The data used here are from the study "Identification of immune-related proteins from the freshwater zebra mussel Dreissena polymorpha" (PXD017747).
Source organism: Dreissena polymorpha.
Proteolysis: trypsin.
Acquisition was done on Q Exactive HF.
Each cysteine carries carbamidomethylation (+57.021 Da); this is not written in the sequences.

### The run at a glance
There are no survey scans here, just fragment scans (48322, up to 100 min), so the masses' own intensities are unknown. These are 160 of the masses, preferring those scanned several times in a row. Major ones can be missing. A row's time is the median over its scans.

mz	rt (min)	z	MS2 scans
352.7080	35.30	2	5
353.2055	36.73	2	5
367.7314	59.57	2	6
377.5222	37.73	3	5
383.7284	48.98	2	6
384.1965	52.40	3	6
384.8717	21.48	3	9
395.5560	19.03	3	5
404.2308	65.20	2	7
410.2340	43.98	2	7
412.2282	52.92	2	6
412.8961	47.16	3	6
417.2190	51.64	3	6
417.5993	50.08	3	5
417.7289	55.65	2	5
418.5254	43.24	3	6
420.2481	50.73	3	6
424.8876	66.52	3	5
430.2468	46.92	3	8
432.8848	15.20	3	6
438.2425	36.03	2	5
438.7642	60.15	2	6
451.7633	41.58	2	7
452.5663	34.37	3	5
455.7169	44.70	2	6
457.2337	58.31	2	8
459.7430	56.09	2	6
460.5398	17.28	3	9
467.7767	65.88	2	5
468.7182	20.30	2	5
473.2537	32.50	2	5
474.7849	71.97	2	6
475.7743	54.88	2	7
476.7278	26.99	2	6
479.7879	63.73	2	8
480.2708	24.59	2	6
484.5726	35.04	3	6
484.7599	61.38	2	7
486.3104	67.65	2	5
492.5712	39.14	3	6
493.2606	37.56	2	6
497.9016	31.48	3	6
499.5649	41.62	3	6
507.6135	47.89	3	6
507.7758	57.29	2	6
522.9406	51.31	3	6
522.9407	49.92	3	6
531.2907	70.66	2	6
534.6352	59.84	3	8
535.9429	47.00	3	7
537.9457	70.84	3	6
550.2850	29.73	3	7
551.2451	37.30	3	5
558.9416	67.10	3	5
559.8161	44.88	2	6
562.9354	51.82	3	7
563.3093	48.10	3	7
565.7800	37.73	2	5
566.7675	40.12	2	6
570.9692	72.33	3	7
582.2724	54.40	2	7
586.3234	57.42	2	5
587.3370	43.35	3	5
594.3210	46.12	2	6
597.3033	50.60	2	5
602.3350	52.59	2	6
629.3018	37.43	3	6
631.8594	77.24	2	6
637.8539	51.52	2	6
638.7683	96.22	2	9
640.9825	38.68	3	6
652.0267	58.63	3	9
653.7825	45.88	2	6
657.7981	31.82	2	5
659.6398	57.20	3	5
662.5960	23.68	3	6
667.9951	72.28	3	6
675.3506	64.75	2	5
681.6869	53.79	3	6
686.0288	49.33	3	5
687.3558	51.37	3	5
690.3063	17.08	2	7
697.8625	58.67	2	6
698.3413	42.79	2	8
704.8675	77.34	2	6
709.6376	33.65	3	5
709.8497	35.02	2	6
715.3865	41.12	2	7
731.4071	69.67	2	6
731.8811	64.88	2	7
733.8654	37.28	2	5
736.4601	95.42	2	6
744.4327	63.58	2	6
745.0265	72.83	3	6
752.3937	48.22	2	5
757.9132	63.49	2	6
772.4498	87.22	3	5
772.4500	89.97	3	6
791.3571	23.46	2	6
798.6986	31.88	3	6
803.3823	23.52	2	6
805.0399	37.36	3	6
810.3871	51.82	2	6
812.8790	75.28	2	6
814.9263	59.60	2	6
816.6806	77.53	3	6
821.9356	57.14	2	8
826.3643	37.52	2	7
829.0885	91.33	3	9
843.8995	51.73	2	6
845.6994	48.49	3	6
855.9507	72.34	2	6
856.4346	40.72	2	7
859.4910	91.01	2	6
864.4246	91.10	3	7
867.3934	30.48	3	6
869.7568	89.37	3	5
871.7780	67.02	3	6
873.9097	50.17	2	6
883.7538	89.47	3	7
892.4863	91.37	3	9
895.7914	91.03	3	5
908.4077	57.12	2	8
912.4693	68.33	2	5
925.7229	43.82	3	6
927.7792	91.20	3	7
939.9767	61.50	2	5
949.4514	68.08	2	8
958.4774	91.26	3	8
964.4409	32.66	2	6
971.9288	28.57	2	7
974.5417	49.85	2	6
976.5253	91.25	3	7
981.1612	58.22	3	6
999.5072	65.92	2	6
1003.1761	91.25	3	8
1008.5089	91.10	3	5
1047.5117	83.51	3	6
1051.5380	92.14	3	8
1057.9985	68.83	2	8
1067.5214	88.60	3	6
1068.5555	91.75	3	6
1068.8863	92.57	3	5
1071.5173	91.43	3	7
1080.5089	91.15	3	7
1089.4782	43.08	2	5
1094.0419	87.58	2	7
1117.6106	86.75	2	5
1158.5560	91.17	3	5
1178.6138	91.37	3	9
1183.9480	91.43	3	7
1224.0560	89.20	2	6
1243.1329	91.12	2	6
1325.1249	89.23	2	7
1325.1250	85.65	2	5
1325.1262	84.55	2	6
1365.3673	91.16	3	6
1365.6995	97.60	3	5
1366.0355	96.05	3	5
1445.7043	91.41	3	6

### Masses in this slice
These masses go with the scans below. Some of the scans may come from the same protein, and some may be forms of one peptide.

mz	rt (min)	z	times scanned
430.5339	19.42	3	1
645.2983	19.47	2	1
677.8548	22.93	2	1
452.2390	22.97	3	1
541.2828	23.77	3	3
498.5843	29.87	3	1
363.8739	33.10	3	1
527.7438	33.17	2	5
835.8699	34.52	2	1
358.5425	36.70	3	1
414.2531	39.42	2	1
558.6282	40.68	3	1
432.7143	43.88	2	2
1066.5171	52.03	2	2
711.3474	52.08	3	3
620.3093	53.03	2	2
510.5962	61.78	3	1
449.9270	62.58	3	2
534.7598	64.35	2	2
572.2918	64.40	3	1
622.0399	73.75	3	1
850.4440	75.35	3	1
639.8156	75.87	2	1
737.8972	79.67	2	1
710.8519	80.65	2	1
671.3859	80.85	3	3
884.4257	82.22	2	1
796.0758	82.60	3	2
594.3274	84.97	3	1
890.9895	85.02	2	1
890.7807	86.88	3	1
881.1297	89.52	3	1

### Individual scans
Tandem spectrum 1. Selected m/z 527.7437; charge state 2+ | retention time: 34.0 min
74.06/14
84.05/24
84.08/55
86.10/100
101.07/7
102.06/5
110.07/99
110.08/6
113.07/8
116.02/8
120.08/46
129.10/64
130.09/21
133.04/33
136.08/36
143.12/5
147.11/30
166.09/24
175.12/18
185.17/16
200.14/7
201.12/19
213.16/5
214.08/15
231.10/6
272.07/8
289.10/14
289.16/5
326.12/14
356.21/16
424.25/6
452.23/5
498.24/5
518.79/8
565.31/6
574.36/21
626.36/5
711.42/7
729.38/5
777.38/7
Suggested sequence: KALQCQCF (fairly high)
Protein: Uncharacterized protein (DPMN_027650, A0A9D4LVQ1)
Fragment assignments: imm L/I (86.10); imm K-NH3 (84.08); imm F (120.08); imm C(cam) (133.04); imm Q-NH3 (84.05); y1 (166.09); y2 (326.12); b2 (200.14); imm Q (101.07); b4-NH3 (424.25); b6 (729.38)

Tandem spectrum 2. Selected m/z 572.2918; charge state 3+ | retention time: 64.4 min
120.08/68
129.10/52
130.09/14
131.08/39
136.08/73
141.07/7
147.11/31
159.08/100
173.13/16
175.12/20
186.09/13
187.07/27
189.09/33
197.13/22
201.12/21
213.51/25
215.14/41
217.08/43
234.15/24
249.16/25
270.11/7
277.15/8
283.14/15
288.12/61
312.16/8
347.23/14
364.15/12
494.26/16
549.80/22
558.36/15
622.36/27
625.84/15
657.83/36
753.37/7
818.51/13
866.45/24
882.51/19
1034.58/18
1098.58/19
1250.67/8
Suggested sequence: TGEISESEFIKM[+15.9949]LSK (high)
Protein: EF-hand domain-containing protein (DPMN_065613, A0A9D3YSH6)
Fragment assignments: b2 (159.08); imm F (120.08); b3 (288.12); y1-H2O (129.10); int. SE (217.08); a2 (131.08); y11^2 (657.83); int. SE-CO (189.09); y1 (147.11); y5 (622.36); int. GE (187.07); y2 (234.15); y9^2 (549.80); int. IS (201.12); y9 (1098.58); y7 (882.51); y9-CH4SO (1034.58); int. IS-CO (173.13); y4 (494.26); y11-CH4SO^2 (625.84); y5-CH4SO (558.36); y3 (347.23); y1-NH3 (130.09); y7-CH4SO (818.51); int. SEF (364.15); b3-H2O (270.11); b2-H2O (141.07)

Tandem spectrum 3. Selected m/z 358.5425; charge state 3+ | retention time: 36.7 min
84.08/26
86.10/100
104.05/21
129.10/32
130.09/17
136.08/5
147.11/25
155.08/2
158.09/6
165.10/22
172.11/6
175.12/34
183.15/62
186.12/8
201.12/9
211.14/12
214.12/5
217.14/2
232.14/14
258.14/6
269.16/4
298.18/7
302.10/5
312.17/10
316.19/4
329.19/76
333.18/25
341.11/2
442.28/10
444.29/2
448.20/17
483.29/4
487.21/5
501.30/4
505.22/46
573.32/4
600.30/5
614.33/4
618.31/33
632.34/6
Suggested sequence: GKTTLMIPGR (high)
Protein: Uncharacterized protein (DPMN_127723, A0A9D4H1Q2)
Fragment assignments: imm L/I (86.10); y3 (329.19); int. IP-CO (183.15); y1 (175.12); imm K-NH3 (84.08); y3^2 (165.10); imm M (104.05); y2 (232.14); int. IP (211.14); y3-NH3 (312.17); y4 (442.28); b2 (186.12); int. TTL-H2O (298.18); b6 (632.34); y1-NH3 (158.09); b5 (501.30); b5-H2O (483.29); b3-H2O (269.16); y5 (573.32); int. TTL (316.19); int. PG (155.08)

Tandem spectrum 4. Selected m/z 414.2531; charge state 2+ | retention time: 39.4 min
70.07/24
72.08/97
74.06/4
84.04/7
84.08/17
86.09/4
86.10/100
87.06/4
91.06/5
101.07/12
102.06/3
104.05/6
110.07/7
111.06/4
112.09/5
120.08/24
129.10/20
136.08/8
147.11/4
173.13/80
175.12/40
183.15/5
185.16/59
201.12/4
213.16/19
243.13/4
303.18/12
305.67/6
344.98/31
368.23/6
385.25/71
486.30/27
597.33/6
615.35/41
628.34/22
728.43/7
Suggested sequence: VLETPIR (fairly high)
Protein: SRCR domain-containing protein (DPMN_035915, A0A9D4MAI9)
Fragment assignments: imm L/I (86.10); imm V (72.08); y3 (385.25); a2 (185.16); y5 (615.35); y1 (175.12); y4 (486.30); imm P (70.07); b2 (213.16); imm E-H2O (84.04); y6 (728.43); y3-NH3 (368.23); y5-H2O (597.33); imm R-NH3 (112.09); int. LE (243.13); imm T (74.06); imm E (102.06)

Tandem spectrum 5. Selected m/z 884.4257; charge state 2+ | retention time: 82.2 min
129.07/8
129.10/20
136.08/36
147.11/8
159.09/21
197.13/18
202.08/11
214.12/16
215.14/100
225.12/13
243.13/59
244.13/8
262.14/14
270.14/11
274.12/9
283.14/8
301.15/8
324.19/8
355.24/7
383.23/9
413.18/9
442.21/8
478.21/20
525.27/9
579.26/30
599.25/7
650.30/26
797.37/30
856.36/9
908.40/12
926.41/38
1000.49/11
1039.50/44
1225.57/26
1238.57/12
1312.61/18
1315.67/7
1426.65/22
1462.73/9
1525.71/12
Suggested sequence: EIVNSWIEFATSEDK (high)
Protein: EF-hand domain-containing protein (DPMN_065613, A0A9D3YSH6)
Fragment assignments: a2 (215.14); b2 (243.13); y9 (1039.50); y8 (926.41); y5 (579.26); y7 (797.37); y10 (1225.57); y6 (650.30); y12 (1426.65); imm W (159.09); y4 (478.21); y1-H2O (129.10); y11 (1312.61); int. VN (214.12); y2 (262.14); b2-H2O (225.12); y8-H2O (908.40); y13 (1525.71); int. NS (202.08); b5-H2O (525.27); int. SW (274.12); b3-H2O (324.19); int. VNS (301.15); int. VNS-H2O (283.14); y1 (147.11)

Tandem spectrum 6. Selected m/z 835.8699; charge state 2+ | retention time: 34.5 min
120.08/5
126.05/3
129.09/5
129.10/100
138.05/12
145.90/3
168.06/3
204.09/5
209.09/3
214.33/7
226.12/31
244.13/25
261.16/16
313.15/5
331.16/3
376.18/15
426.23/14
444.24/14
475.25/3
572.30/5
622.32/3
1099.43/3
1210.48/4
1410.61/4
Suggested sequence: unknown

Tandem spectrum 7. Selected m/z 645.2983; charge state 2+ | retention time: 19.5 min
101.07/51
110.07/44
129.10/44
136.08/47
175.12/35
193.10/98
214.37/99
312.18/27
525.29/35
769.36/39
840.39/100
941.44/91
Suggested sequence: GYQTAEDNVHR (high)
Protein: Uncharacterized protein (DPMN_190471, A0A9D4ID56)
Fragment assignments: y7 (840.39); a2 (193.10); y8 (941.44); imm Q (101.07); imm Y (136.08); imm H (110.07); y6 (769.36); y1 (175.12); y4 (525.29); y2 (312.18)

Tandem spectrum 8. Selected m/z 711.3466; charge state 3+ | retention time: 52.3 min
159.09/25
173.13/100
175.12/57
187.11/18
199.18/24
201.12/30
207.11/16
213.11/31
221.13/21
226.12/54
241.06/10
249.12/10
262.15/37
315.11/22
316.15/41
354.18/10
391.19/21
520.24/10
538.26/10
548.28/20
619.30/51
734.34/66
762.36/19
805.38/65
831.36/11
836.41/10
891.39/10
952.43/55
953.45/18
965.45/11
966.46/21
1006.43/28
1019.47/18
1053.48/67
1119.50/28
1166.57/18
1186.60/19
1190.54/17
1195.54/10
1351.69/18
Suggested sequence: SLDVNHDGKITFADVEESR (high)
Protein: EF-hand domain-containing protein (DPMN_065613, A0A9D3YSH6)
Fragment assignments: a2 (173.13); y9 (1053.48); y6 (734.34); y7 (805.38); y1 (175.12); y8 (952.43); y5 (619.30); b3 (316.15); y2 (262.15); b2 (201.12); int. TF-CO (221.13); b9 (966.46); y3 (391.19); y10 (1166.57); y12 (1351.69); int. TF (249.12); y4 (520.24)

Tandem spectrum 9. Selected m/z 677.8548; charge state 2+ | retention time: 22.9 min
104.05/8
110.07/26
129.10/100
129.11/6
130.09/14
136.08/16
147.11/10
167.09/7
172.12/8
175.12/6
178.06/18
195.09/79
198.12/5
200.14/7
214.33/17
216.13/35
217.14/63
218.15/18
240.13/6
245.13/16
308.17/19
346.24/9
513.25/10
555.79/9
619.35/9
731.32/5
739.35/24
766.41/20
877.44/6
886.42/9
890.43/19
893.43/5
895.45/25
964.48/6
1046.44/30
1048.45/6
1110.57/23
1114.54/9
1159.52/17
Suggested sequence: MLSKEFSADKAK (high)
Protein: EF-hand domain-containing protein (DPMN_065613, A0A9D3YSH6)
Fragment assignments: y1-H2O (129.10); a2 (217.14); y8 (895.45); y10 (1110.57); y7 (766.41); y2 (218.15); b2 (245.13); y1-NH3 (130.09); y1 (147.11); y3 (346.24); y10^2 (555.79); y6 (619.35); imm M (104.05); y2-H2O (200.14); y8-H2O (877.44)

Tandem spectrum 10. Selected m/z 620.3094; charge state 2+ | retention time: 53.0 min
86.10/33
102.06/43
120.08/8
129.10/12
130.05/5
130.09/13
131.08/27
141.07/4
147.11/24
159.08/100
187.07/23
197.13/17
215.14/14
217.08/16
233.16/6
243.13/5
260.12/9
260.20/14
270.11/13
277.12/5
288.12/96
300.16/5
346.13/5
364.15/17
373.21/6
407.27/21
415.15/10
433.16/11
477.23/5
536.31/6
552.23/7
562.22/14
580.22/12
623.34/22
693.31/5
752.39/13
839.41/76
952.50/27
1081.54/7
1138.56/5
Relative to scan 2, the neutral mass is about 475.25 Da lighter. Recurring here: that scan's b2, b3 and y1. Moved by the same mass: that scan's y7 to 407.27 (y3 here), y9 to 623.34 (y5 here).
Suggested sequence: TGEISESEFIK (high)
Protein: EF-hand domain-containing protein (DPMN_065613, A0A9D3YSH6)
Fragment assignments: b2 (159.08); b3 (288.12); y7 (839.41); imm E (102.06); imm L/I (86.10); y8 (952.50); a2 (131.08); y1 (147.11); int. GE (187.07); y5 (623.34); y3 (407.27); int. SEF (364.15); int. SE (217.08); int. EI-CO (215.14); y2 (260.20); b3-H2O (270.11); y6 (752.39); y1-NH3 (130.09); y1-H2O (129.10); int. SESE (433.16); a3 (260.12); imm F (120.08); y9 (1081.54); y4 (536.31); int. GEI (300.16); y10 (1138.56); int. EI (243.13); int. SEFI (477.23); int. EF (277.12); b2-H2O (141.07)

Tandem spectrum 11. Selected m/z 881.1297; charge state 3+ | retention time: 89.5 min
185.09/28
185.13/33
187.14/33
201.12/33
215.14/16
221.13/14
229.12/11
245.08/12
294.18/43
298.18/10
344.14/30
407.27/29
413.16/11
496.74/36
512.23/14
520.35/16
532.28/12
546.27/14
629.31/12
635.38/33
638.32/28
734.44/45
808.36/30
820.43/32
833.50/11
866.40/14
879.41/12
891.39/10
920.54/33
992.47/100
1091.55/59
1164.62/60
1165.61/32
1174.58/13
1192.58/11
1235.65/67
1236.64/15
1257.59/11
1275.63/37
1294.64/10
Suggested sequence: IAVGDHNIGDVTTLADESVVDLLFK (high)
Protein: Acetyl-coenzyme A synthetase (DPMN_081476, A0A9D3Y8W3)
Fragment assignments: b10 (992.47); y11 (1235.65); y10 (1164.62); b11 (1091.55); y6 (734.44); y2 (294.18); b13-H2O (1275.63); b10^2 (496.74); y8 (920.54); int. TL-CO (187.14); y5 (635.38); int. VT (201.12); b2 (185.13); b8 (820.43); b23-H2O^2 (1165.61); y3 (407.27); b13-H2O^2 (638.32); y4 (520.35); int. TL (215.14); b11^2 (546.27); b23^2 (1174.58); int. DE (245.08); y7 (833.50); b12 (1192.58); int. DL (229.12)

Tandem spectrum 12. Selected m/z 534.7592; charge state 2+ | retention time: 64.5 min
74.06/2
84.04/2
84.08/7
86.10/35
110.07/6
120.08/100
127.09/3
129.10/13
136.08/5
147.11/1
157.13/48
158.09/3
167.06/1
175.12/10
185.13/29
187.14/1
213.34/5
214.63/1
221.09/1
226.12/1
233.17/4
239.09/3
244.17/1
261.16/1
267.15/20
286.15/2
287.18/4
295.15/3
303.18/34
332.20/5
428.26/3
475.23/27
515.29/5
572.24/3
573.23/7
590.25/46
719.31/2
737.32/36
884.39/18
Suggested sequence: ALFFDGDGAR (medium)
Fragment assignments: imm F (120.08); a2 (157.13); y6 (590.25); y7 (737.32); imm L/I (86.10); y3 (303.18); b2 (185.13); y5 (475.23); int. FF-CO (267.15); y8 (884.39); y1 (175.12); y6-NH3 (573.23); b3 (332.20); int. LF-CO (233.17); y1-NH3 (158.09); y6-H2O (572.24); int. FF (295.15); y3-NH3 (286.15); y7-H2O (719.31); int. LF (261.16)

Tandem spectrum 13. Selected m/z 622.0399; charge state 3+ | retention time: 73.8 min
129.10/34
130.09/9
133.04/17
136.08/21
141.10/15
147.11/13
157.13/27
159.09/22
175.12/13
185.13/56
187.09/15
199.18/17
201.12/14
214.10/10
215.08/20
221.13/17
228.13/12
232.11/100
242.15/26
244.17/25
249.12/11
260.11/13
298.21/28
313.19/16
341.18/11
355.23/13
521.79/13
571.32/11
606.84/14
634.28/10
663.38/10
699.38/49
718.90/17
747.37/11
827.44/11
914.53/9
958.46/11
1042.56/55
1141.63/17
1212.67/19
Suggested sequence: LALIQLAVGASKPENLAR (fairly high)
Protein: omega-amidase (DPMN_165743, A0A9D4EWP7)
Fragment assignments: b2 (185.13); y10 (1042.56); y6 (699.38); b3 (298.21); a2 (157.13); int. IQ (242.15); y12 (1212.67); y14-NH3^2 (718.90); y11 (1141.63); int. QLA (313.19); y12^2 (606.84); y1 (175.12); int. LIQ (355.23); y10^2 (521.79); int. NL (228.13); y11^2 (571.32); y13^2 (663.38)

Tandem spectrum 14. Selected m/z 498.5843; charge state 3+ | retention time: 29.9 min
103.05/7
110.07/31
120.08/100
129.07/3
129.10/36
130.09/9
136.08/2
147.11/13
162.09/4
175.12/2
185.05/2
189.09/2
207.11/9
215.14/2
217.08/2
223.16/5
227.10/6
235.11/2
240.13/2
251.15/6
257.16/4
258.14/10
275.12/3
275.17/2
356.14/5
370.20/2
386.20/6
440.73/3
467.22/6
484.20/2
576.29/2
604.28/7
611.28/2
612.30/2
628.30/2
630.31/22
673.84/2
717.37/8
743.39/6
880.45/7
Suggested sequence: FSELHHLPEEQK (high)
Protein: EF-hand domain-containing protein (DPMN_065613, A0A9D3YSH6)
Fragment assignments: imm F (120.08); y1-H2O (129.10); imm H (110.07); y5 (630.31); y1 (147.11); y2-NH3 (258.14); y1-NH3 (130.09); a2 (207.11); y7 (880.45); int. PE (227.10); y6 (743.39); int. LH (251.15); y3-H2O (386.20); int. SELH (467.22); int. LH-CO (223.16); int. PEE (356.14); y2-H2O (257.16); y7^2 (440.73); int. HH (275.12); b2 (235.11); int. SE-CO (189.09); y2 (275.17); int. SE (217.08); int. PEEQ (484.20); y11^2 (673.84); y5-H2O (612.30)

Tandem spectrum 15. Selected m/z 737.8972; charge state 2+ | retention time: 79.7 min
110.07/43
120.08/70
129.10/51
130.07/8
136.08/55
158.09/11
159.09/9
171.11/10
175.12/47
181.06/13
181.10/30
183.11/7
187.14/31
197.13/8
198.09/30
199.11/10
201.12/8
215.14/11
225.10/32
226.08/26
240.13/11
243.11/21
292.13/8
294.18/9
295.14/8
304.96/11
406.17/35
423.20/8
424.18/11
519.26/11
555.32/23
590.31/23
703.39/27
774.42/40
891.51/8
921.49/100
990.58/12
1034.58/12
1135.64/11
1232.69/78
Suggested sequence: QNPTIFALALCAR (high)
Protein: TROVE domain-containing protein (DPMN_110371, A0A9D4KCI8)
Fragment assignments: y8 (921.49); y11 (1232.69); imm F (120.08); y1 (175.12); y7 (774.42); b2-H2O (225.10); int. TI-CO (187.14); int. PT-H2O (181.10); y6 (703.39); b2-NH3 (226.08); y5 (590.31); b2 (243.11); y9 (1034.58); y10 (1135.64); int. TI (215.14); y1-NH3 (158.09); int. PT (199.11); int. PT-CO (171.11); int. TI-H2O (197.13); b4-H2O (423.20)

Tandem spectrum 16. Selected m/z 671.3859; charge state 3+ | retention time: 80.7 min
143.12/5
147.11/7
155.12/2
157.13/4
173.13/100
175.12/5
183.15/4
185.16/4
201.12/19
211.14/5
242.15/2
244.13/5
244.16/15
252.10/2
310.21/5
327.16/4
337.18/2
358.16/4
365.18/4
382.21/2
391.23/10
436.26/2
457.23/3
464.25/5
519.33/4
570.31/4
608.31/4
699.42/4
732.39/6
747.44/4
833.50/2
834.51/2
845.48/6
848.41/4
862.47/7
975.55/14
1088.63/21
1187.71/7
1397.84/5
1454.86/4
Suggested sequence: TVSGVNGPLVILDEVKFPK (high)
Protein: Vacuolar proton pump subunit B (DPMN_165853, A0A9D4EXM6)
Fragment assignments: a2 (173.13); y9 (1088.63); b2 (201.12); y2 (244.16); y8 (975.55); y3 (391.23); y7 (862.47); y1 (147.11); y10 (1187.71); int. PL (211.14); y12 (1397.84); int. VSG (244.13); int. PLV (310.21); int. PL-CO (183.15); y6 (747.44); y4 (519.33); int. LDE (358.16); b4-H2O (327.16); y13 (1454.86); y12^2 (699.42); int. LDEV (457.23); int. NGPL (382.21)

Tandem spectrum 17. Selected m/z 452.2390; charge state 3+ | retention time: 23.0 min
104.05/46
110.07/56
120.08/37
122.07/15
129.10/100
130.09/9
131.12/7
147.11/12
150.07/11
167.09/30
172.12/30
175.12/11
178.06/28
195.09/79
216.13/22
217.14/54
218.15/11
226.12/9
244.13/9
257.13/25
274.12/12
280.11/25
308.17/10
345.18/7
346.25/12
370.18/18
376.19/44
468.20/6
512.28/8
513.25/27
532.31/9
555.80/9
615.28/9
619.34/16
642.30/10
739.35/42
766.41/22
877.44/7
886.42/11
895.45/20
The same neutral mass as scan 9, in a different charge state and at about the same time. Recurring here: that scan's y1, y2, y3, y6, y7, y8 and y10^2.
Suggested sequence: MLSKEFSADKAK (high)
Protein: EF-hand domain-containing protein (DPMN_065613, A0A9D3YSH6)
Fragment assignments: y1-H2O (129.10); a2 (217.14); imm M (104.05); imm F (120.08); y7 (766.41); y8 (895.45); y6 (619.34); y3 (346.25); y1 (147.11); y2 (218.15); y5 (532.31); y10^2 (555.80); y1-NH3 (130.09); y9^2 (512.28); y8-H2O (877.44); int. SKE (345.18)

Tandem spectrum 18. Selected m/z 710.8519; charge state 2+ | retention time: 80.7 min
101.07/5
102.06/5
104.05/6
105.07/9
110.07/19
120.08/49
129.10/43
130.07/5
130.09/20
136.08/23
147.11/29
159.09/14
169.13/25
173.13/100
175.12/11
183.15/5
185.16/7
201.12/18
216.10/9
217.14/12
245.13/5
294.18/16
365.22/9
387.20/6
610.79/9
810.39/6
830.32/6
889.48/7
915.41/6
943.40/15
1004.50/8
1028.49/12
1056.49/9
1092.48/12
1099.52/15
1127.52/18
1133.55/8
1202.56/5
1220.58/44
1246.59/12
Suggested sequence: SISEDEFLIAFK, carrying a sodium ion in place of a proton (+21.982 Da) at an undetermined site (fairly high)
Protein: EF-hand domain-containing protein (DPMN_065613, A0A9D3YSH6)
Fragment assignments: a2 (173.13); imm F (120.08); y10 (1220.58); y1-H2O (129.10); y1 (147.11); y1-NH3 (130.09); b2 (201.12); b10 (1127.52); y2 (294.18); b8 (943.40); a10 (1099.52); a9 (1028.49); y10^2 (610.79); y3 (365.22); b9 (1056.49); y8 (1004.50); y9 (1133.55); y7 (889.48); a8 (915.41); b7 (830.32); imm E (102.06); y10-H2O (1202.56)

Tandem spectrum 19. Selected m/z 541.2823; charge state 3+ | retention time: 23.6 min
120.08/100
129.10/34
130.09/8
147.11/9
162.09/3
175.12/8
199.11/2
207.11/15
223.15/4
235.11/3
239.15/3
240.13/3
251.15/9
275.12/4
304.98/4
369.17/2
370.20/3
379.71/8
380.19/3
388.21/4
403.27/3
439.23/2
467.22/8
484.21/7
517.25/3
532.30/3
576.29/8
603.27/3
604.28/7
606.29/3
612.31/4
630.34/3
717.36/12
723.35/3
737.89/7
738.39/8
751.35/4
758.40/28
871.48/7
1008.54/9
Relative to scan 14, the neutral mass is about 128.09 Da heavier. Recurring here: scan 14's b2 and y1. Shifted by that mass, divided by the ion's charge: scan 14's y2 to 403.27 (y3 here), y5 to 758.40 (y6 here), y6 to 871.48 (y7 here), y7 to 1008.54 (y8 here), y11^2 to 737.89 (y12^2 here).
Suggested sequence: FSELHHLPEEQKK (high)
Protein: EF-hand domain-containing protein (DPMN_065613, A0A9D3YSH6)
Fragment assignments: imm F (120.08); y1-H2O (129.10); y6 (758.40); a2 (207.11); y8 (1008.54); int. LH (251.15); y1 (147.11); int. SELH (467.22); y1-NH3 (130.09); y6^2 (379.71); y12^2+i (738.39); y12^2 (737.89); y7 (871.48); int. PEEQ (484.21); b6 (751.35); int. LHH (388.21); int. LH-CO (223.15); int. HH (275.12); y3 (403.27); int. ELHH (517.25); b2 (235.11); int. ELH (380.19); y4 (532.30)

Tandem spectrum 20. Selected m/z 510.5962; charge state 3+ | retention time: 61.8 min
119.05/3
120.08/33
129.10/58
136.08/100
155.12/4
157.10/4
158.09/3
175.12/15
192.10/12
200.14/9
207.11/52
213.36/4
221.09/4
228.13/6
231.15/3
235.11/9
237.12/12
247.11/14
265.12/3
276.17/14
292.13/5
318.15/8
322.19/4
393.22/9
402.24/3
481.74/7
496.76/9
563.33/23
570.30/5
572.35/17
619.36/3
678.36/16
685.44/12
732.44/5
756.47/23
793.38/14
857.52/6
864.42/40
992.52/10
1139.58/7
Suggested sequence: AYGVFKADDGLAFR (high)
Protein: Thioredoxin peroxidase (DPMN_083120, A0A9D4BHY5)
Fragment assignments: imm Y (136.08); int. GV-CO (129.10); a2 (207.11); y8 (864.42); imm F (120.08); y5 (563.33); y6 (678.36); y1 (175.12); y7 (793.38); int. FK (276.17); y9 (992.52); int. KA (200.14); y3 (393.22); y9^2 (496.76); b2 (235.11); y10 (1139.58); b3 (292.13); y10^2 (570.30); int. YG (221.09); int. GV (157.10); y2 (322.19); y1-NH3 (158.09)

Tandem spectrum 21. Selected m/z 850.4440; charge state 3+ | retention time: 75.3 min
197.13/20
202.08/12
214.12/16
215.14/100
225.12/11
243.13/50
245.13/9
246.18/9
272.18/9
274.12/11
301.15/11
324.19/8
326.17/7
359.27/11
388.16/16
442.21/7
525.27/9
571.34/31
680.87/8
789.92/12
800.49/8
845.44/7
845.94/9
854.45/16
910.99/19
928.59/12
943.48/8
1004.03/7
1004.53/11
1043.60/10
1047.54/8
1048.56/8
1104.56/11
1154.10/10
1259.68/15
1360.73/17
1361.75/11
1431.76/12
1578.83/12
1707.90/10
Compared with scan 5, the neutral mass is about 781.47 Da heavier. Shared peaks include that scan's b2. Shifted by that mass: scan 5's y1 to 928.59 (y8 here), y2 to 1043.60 (y9 here), y4 to 1259.68 (y11 here), y5 to 1360.73 (y12 here), y6 to 1431.76 (y13 here).
Suggested sequence: EIVNSWIEFATSEDKTKPDIVK (high)
Protein: EF-hand domain-containing protein (DPMN_065613, A0A9D3YSH6)
Fragment assignments: a2 (215.14); b2 (243.13); y5 (571.34); y16^2 (910.99); y12 (1360.73); y15^2 (854.45); int. NSW (388.16); int. VN (214.12); y11 (1259.68); y13 (1431.76); int. NS (202.08); y14^2 (789.92); y8 (928.59); y14 (1578.83); int. VNS (301.15); int. SW (274.12); y19^2 (1104.56); y17^2+i (1004.53); y3 (359.27); b2-H2O (225.12); y15 (1707.90); y20^2 (1154.10); y9 (1043.60); y2 (246.18); b5-H2O (525.27); y15-NH3^2 (845.94); y18^2 (1047.54); y7 (800.49); b3-H2O (324.19); y12^2 (680.87); int. PDI (326.17); y17^2 (1004.03); y15-H2O^2 (845.44)

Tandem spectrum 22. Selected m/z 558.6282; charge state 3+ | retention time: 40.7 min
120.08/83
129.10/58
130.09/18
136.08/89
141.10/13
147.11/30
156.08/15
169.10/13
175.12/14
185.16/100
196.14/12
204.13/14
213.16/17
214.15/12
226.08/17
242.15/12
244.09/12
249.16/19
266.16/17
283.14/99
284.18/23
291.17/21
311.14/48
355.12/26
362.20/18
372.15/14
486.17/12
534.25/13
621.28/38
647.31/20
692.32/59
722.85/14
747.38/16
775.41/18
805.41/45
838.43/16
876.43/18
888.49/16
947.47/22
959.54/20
Suggested sequence: VIQNEMALKDTFHK (high)
Protein: Uncharacterized protein (DPMN_039920, A0A9D4HUH7)
Fragment assignments: a2 (185.16); imm F (120.08); y1-H2O (129.10); y1 (147.11); y2 (284.18); y8 (959.54); y5 (647.31); y1-NH3 (130.09); y6 (775.41); b2 (213.16); y2-H2O (266.16); y7 (888.49); int. QNE (372.15); y12-NH3^2 (722.85)
Probable second peptide in the scan: FYIASGDASGK (2+), giving y2 (204.13); y3 (291.17); b2 (311.14); y4 (362.20); y6 (534.25); y7 (621.28); y8 (692.32); y9 (805.41)

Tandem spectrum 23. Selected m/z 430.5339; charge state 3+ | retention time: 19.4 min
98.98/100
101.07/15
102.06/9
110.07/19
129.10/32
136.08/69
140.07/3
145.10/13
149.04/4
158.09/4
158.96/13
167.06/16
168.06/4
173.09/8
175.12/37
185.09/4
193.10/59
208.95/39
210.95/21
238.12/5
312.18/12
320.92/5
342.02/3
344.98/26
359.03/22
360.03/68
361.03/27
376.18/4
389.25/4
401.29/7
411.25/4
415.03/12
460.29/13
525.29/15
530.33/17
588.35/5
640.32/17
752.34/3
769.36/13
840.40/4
The same neutral mass as scan 7, at another charge and at about the same time. The peaks in common include that scan's y1, y2, y4, y6 and y7.
Suggested sequence: GYQTAEDNVHR (high)
Protein: Uncharacterized protein (DPMN_190471, A0A9D4ID56)
Fragment assignments: imm Y (136.08); a2 (193.10); y1 (175.12); imm H (110.07); y5 (640.32); imm Q (101.07); y4 (525.29); y6 (769.36); y2 (312.18); imm E (102.06); y3 (411.25); y6-H2O^2 (376.18); y7 (840.40); y1-NH3 (158.09); y6-NH3 (752.34)

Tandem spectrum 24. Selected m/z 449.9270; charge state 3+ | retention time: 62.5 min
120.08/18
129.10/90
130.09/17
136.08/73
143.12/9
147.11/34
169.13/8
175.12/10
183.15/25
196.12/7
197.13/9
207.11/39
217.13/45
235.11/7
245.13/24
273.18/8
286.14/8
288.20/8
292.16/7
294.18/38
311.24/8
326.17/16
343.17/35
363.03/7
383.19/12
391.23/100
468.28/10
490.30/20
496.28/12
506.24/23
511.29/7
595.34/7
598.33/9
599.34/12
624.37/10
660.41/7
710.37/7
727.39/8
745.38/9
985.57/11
Suggested sequence: AYKPIDGLVPFK (high)
Protein: EF-hand domain-containing protein (DPMN_065613, A0A9D3YSH6)
Fragment assignments: y3 (391.23); y1-H2O (129.10); imm Y (136.08); int. PF-CO (217.13); a2 (207.11); y2 (294.18); y1 (147.11); int. PF (245.13); y4 (490.30); imm F (120.08); y1-NH3 (130.09); int. PID (326.17); int. PIDGL (496.28); int. PIDG (383.19); y9 (985.57); int. VP (197.13); b7 (745.38); int. VP-CO (169.13); int. IDG (286.14); int. YK (292.16); y3^2 (196.12); y6 (660.41); int. PIDGLV (595.34); b2 (235.11)

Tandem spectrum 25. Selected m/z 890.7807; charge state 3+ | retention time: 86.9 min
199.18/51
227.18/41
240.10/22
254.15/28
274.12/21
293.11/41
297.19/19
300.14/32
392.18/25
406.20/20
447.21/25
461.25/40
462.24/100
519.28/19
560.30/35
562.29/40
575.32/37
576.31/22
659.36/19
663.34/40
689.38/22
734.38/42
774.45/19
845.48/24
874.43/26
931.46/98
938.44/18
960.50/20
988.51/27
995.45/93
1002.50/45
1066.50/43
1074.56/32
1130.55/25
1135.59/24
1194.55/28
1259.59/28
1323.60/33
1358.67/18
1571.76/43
Suggested sequence: LLYEVAPMAFLVEQAGGM[+15.9949]ATTGTQR (high)
Protein: Fructose-1,6-bisphosphatase isozyme 2 (DPMN_109668, A0A9D4KB41)
Fragment assignments: y10-CH4SO (931.46); y10 (995.45); a2 (199.18); y11-CH4SO (1002.50); y11 (1066.50); y7 (734.38); b2 (227.18); int. YE (293.11); y4 (461.25); y6 (663.34); y5 (562.29); y13 (1323.60); int. APM (300.14); y12 (1194.55); b9 (988.51); y9-CH4SO (874.43); int. YEV (392.18); y12-CH4SO (1130.55); int. PMAF (447.21); b10 (1135.59); b6 (689.38); int. LYE (406.20); int. PMAFLV (659.36); b4 (519.28); y14-CH4SO (1358.67); y9 (938.44)

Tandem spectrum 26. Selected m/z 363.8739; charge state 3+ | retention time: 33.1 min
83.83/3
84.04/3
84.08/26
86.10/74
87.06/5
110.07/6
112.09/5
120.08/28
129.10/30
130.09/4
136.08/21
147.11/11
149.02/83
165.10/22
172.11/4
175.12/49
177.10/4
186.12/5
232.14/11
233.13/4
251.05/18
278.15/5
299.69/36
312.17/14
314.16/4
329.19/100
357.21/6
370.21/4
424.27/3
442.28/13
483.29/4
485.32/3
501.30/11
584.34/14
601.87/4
Against scan 3, the neutral mass is about 15.99 Da heavier. Shared peaks include scan 3's b2, b5, y1, y2, y3, y3^2 and y4.
Suggested sequence: GKTTLM[+15.9949]IPGR (high)
Protein: Uncharacterized protein (DPMN_127723, A0A9D4H1Q2)
Fragment assignments: y3 (329.19); imm L/I (86.10); y1 (175.12); imm K-NH3 (84.08); y3^2 (165.10); y3-NH3 (312.17); b6-CH4SO (584.34); y4 (442.28); b5 (501.30); y2 (232.14); imm R-NH3 (112.09); b2 (186.12); b5-H2O (483.29); b4-H2O (370.21); y4-H2O (424.27)

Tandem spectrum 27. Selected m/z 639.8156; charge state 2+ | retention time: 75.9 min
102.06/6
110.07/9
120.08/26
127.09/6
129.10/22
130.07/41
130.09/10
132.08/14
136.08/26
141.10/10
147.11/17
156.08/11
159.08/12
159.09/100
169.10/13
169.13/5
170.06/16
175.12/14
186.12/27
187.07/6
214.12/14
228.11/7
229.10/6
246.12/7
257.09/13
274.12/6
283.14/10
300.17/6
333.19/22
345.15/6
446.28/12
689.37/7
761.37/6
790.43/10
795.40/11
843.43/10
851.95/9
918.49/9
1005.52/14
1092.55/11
Suggested sequence: WSSGATGWLWK (high)
Protein: Uncharacterized protein (DPMN_027650, A0A9D4LVQ1)
Fragment assignments: imm W (159.09); y2 (333.19); y1-H2O (129.10); y1 (147.11); y9 (1005.52); int. TG (159.08); y3 (446.28); y10 (1092.55); y1-NH3 (130.09); y6 (790.43); y8 (918.49); a2 (246.12); y5 (689.37); int. TGW (345.15); b2 (274.12); int. WL (300.17)

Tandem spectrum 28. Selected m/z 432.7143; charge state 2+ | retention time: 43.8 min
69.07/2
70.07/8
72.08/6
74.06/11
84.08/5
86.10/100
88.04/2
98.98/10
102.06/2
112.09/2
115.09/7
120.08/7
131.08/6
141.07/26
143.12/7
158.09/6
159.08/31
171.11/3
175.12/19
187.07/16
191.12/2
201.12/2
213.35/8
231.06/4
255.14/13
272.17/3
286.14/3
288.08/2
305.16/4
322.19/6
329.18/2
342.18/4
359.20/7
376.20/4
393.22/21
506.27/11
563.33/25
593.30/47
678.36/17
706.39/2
Relative to scan 20, this peptide measures about 665.35 Da lighter. The peaks in common include that scan's y1, y2, y3, y5 and y6.
Suggested sequence: ADDGLAFR (high)
Protein: Thioredoxin peroxidase (DPMN_083120, A0A9D4BHY5)
Fragment assignments: imm L/I (86.10); a2 (159.08); y5 (563.33); y3 (393.22); y1 (175.12); y6 (678.36); b2 (187.07); int. GL-CO (143.12); imm F (120.08); y2 (322.19); y1-NH3 (158.09); int. DD (231.06); y3-NH3 (376.20); y2-NH3 (305.16); int. DGL (286.14); int. GL (171.11); int. DDG (288.08); imm D (88.04); imm R-NH3 (112.09)
Probable second peptide in the scan: TGISFSPR (2+), giving y2 (272.17); y3 (359.20); y4 (506.27); y5 (593.30); y6 (706.39)

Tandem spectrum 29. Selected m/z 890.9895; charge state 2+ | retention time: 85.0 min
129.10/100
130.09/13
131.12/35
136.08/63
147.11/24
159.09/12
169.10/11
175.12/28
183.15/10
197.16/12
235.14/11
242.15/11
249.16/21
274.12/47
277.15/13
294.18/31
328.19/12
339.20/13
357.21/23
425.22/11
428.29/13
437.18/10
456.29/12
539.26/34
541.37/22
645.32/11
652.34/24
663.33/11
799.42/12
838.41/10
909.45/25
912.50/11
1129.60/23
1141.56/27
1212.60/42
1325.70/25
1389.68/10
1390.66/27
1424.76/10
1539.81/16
Suggested sequence: KLDVLANDLFINMFK (high)
Protein: Fructose-1,6-bisphosphatase isozyme 2 (DPMN_109668, A0A9D4KB41)
Fragment assignments: y1-H2O (129.10); y10 (1212.60); y4 (539.26); y2 (294.18); y9 (1141.56); y11 (1325.70); y5 (652.34); y1 (147.11); b3 (357.21); a4 (428.29); b3-H2O (339.20); y1-NH3 (130.09); y2-NH3 (277.15); b4 (456.29); y6 (799.42); int. LDV (328.19); y3 (425.22); y7 (912.50); y12 (1424.76)

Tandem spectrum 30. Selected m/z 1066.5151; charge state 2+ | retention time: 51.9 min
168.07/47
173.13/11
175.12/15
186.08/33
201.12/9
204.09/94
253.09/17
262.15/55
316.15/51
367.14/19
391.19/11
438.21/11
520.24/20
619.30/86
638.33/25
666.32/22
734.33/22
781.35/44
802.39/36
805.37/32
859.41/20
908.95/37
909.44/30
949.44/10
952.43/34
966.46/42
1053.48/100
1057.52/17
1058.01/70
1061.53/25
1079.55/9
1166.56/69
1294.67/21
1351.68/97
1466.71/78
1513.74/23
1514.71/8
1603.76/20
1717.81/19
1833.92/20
Same neutral mass as scan 8, in a different charge state and at about the same time. Shared peaks include that scan's y4, y5, y6, y7, y8, y9, y10 and y12.
Suggested sequence: SLDVNHDGKITFADVEESR (high)
Protein: EF-hand domain-containing protein (DPMN_065613, A0A9D3YSH6)
Fragment assignments: y9 (1053.48); y12 (1351.68); y5 (619.30); y13 (1466.71); p-NH3^2 (1058.01); y10 (1166.56); y2 (262.15); b3 (316.15); b7 (781.35); b9 (966.46); y16^2 (908.95); y14^2 (802.39); y8 (952.43); y7 (805.37); a6 (638.33); b10-H2O (1061.53); b14 (1513.74); y6 (734.33); b6 (666.32); y11 (1294.67); y14 (1603.76); y4 (520.24); y15^2 (859.41); y15 (1717.81); int. NHD (367.14); p-H2O^2 (1057.52); int. HD (253.09); y1 (175.12); a2 (173.13); y3 (391.19); int. HDGK (438.21); b9-NH3 (949.44); b2 (201.12); b10 (1079.55)

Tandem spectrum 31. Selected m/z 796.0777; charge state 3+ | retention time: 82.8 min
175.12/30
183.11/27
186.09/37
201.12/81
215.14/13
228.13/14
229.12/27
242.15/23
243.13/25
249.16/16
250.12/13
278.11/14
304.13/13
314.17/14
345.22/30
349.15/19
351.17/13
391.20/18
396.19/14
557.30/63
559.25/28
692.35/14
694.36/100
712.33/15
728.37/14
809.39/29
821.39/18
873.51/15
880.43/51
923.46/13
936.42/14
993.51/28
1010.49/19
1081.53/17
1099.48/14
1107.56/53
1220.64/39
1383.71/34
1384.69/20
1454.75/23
Suggested sequence: EVANYLELAYLNLADHPDVAR (fairly high)
Protein: Uncharacterized protein (DPMN_190471, A0A9D4ID56)
Fragment assignments: y6 (694.36); a2 (201.12); y5 (557.30); y10 (1107.56); y8 (880.43); y11 (1220.64); int. AN (186.09); y12 (1383.71); y3 (345.22); y1 (175.12); y7 (809.39); b5-H2O (559.25); y9 (993.51); b2 (229.12); y13 (1454.75); int. ANY (349.15); int. NYL (391.20); b4-H2O (396.19); y12^2 (692.35); int. ELA (314.17); int. LN (228.13); int. NY (278.11); int. NY-CO (250.12)

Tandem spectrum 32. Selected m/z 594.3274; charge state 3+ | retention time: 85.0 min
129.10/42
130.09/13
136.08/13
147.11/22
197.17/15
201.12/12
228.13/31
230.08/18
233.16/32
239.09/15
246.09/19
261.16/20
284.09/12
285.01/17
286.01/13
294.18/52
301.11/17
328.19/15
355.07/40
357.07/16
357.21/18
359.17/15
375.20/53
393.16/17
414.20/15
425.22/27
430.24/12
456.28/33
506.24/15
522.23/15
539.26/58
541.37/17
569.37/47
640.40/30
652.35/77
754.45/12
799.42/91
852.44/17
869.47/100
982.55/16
The same neutral mass as scan 29, at another charge and at about the same time. Recurring here: that scan's b3, b4, y1, y2, y3, y4, y5 and y6.
Suggested sequence: KLDVLANDLFINMFK (high)
Protein: Fructose-1,6-bisphosphatase isozyme 2 (DPMN_109668, A0A9D4KB41)
Fragment assignments: b8 (869.47); y6 (799.42); y5 (652.35); y4 (539.26); int. FIN (375.20); y2 (294.18); b5 (569.37); y1-H2O (129.10); b4 (456.28); int. LF-CO (233.16); int. IN (228.13); b6 (640.40); y3 (425.22); y1 (147.11); int. LF (261.16); int. NM (246.09); int. ND (230.08); b3 (357.21); int. NMF (393.16); int. AND (301.11); a5 (541.37); b8-NH3 (852.44); b9 (982.55); int. FINM (506.24); int. INM (359.17); int. LAND (414.20); int. LDV (328.19); y4-NH3 (522.23); y1-NH3 (130.09); b7 (754.45)

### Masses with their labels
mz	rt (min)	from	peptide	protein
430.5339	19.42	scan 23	GYQTAEDNVHR	Uncharacterized protein (A0A9D4ID56)
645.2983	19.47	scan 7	GYQTAEDNVHR	Uncharacterized protein (A0A9D4ID56)
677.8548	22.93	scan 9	MLSKEFSADKAK	EF-hand domain-containing protein (A0A9D3YSH6)
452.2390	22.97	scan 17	MLSKEFSADKAK	EF-hand domain-containing protein (A0A9D3YSH6)
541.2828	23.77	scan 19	FSELHHLPEEQKK	EF-hand domain-containing protein (A0A9D3YSH6)
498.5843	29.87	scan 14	FSELHHLPEEQK	EF-hand domain-containing protein (A0A9D3YSH6)
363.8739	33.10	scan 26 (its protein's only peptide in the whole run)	GKTTLM[+15.9949]IPGR	Uncharacterized protein (A0A9D4H1Q2) (rests on one peptide)
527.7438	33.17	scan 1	KALQCQCF	Uncharacterized protein (A0A9D4LVQ1)
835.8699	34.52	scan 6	unknown	-
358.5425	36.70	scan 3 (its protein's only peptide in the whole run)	GKTTLMIPGR	Uncharacterized protein (A0A9D4H1Q2) (rests on one peptide)
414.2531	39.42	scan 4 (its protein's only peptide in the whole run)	VLETPIR	SRCR domain-containing protein (A0A9D4MAI9) (rests on one peptide)
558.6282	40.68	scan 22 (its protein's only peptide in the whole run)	VIQNEMALKDTFHK	Uncharacterized protein (A0A9D4HUH7) (rests on one peptide)
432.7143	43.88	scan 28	ADDGLAFR	Thioredoxin peroxidase (A0A9D4BHY5)
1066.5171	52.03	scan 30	SLDVNHDGKITFADVEESR	EF-hand domain-containing protein (A0A9D3YSH6)
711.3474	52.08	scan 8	SLDVNHDGKITFADVEESR	EF-hand domain-containing protein (A0A9D3YSH6)
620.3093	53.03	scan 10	TGEISESEFIK	EF-hand domain-containing protein (A0A9D3YSH6)
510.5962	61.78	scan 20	AYGVFKADDGLAFR	Thioredoxin peroxidase (A0A9D4BHY5)
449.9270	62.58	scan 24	AYKPIDGLVPFK	EF-hand domain-containing protein (A0A9D3YSH6)
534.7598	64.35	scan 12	ALFFDGDGAR (uncertain)	-
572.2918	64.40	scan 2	TGEISESEFIKM[+15.9949]LSK	EF-hand domain-containing protein (A0A9D3YSH6)
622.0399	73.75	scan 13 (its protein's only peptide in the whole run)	LALIQLAVGASKPENLAR	omega-amidase (A0A9D4EWP7) (rests on one peptide)
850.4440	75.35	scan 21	EIVNSWIEFATSEDKTKPDIVK	EF-hand domain-containing protein (A0A9D3YSH6)
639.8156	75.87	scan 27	WSSGATGWLWK	Uncharacterized protein (A0A9D4LVQ1)
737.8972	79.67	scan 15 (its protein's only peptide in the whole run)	QNPTIFALALCAR	TROVE domain-containing protein (A0A9D4KCI8) (rests on one peptide)
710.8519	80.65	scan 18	SISEDEFLIAFK + a sodium ion in place of a proton (+21.982 Da) (site open)	EF-hand domain-containing protein (A0A9D3YSH6)
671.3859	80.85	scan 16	TVSGVNGPLVILDEVKFPK	Vacuolar proton pump subunit B (A0A9D4EXM6)
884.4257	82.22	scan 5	EIVNSWIEFATSEDK	EF-hand domain-containing protein (A0A9D3YSH6)
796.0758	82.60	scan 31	EVANYLELAYLNLADHPDVAR	Uncharacterized protein (A0A9D4ID56)
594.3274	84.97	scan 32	KLDVLANDLFINMFK	Fructose-1,6-bisphosphatase isozyme 2 (A0A9D4KB41)
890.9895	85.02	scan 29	KLDVLANDLFINMFK	Fructose-1,6-bisphosphatase isozyme 2 (A0A9D4KB41)
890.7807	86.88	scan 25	LLYEVAPMAFLVEQAGGM[+15.9949]ATTGTQR	Fructose-1,6-bisphosphatase isozyme 2 (A0A9D4KB41)
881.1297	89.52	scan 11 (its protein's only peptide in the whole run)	IAVGDHNIGDVTTLADESVVDLLFK	Acetyl-coenzyme A synthetase (A0A9D3Y8W3) (rests on one peptide)

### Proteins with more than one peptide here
- Scans 1 and 27: 2 peptides of Uncharacterized protein (DPMN_027650, A0A9D4LVQ1). These scans cover residues 59-69 and 97-104 of its 104 residues.
- Scans 2, 5, 8, 9, 10, 14, 17, 18, 19, 21, 24 and 30: 10 peptides of EF-hand domain-containing protein (DPMN_065613, A0A9D3YSH6). These scans cover residues 16-34, 37-49, 68-90, 113-124 and 140-173 of its 180 residues.
- Scans 7, 23 and 31: 2 peptides of Uncharacterized protein (DPMN_190471, A0A9D4ID56). These scans cover residues 33-53 and 221-231 of its 398 residues.
- Scans 20 and 28: 2 peptides of Thioredoxin peroxidase (DPMN_083120, A0A9D4BHY5). These scans cover residues 114-127 of its 198 residues.
- Scans 25, 29 and 32: 2 peptides of Fructose-1,6-bisphosphatase isozyme 2 (DPMN_109668, A0A9D4KB41). These scans cover residues 77-91 and 281-305 of its 340 residues.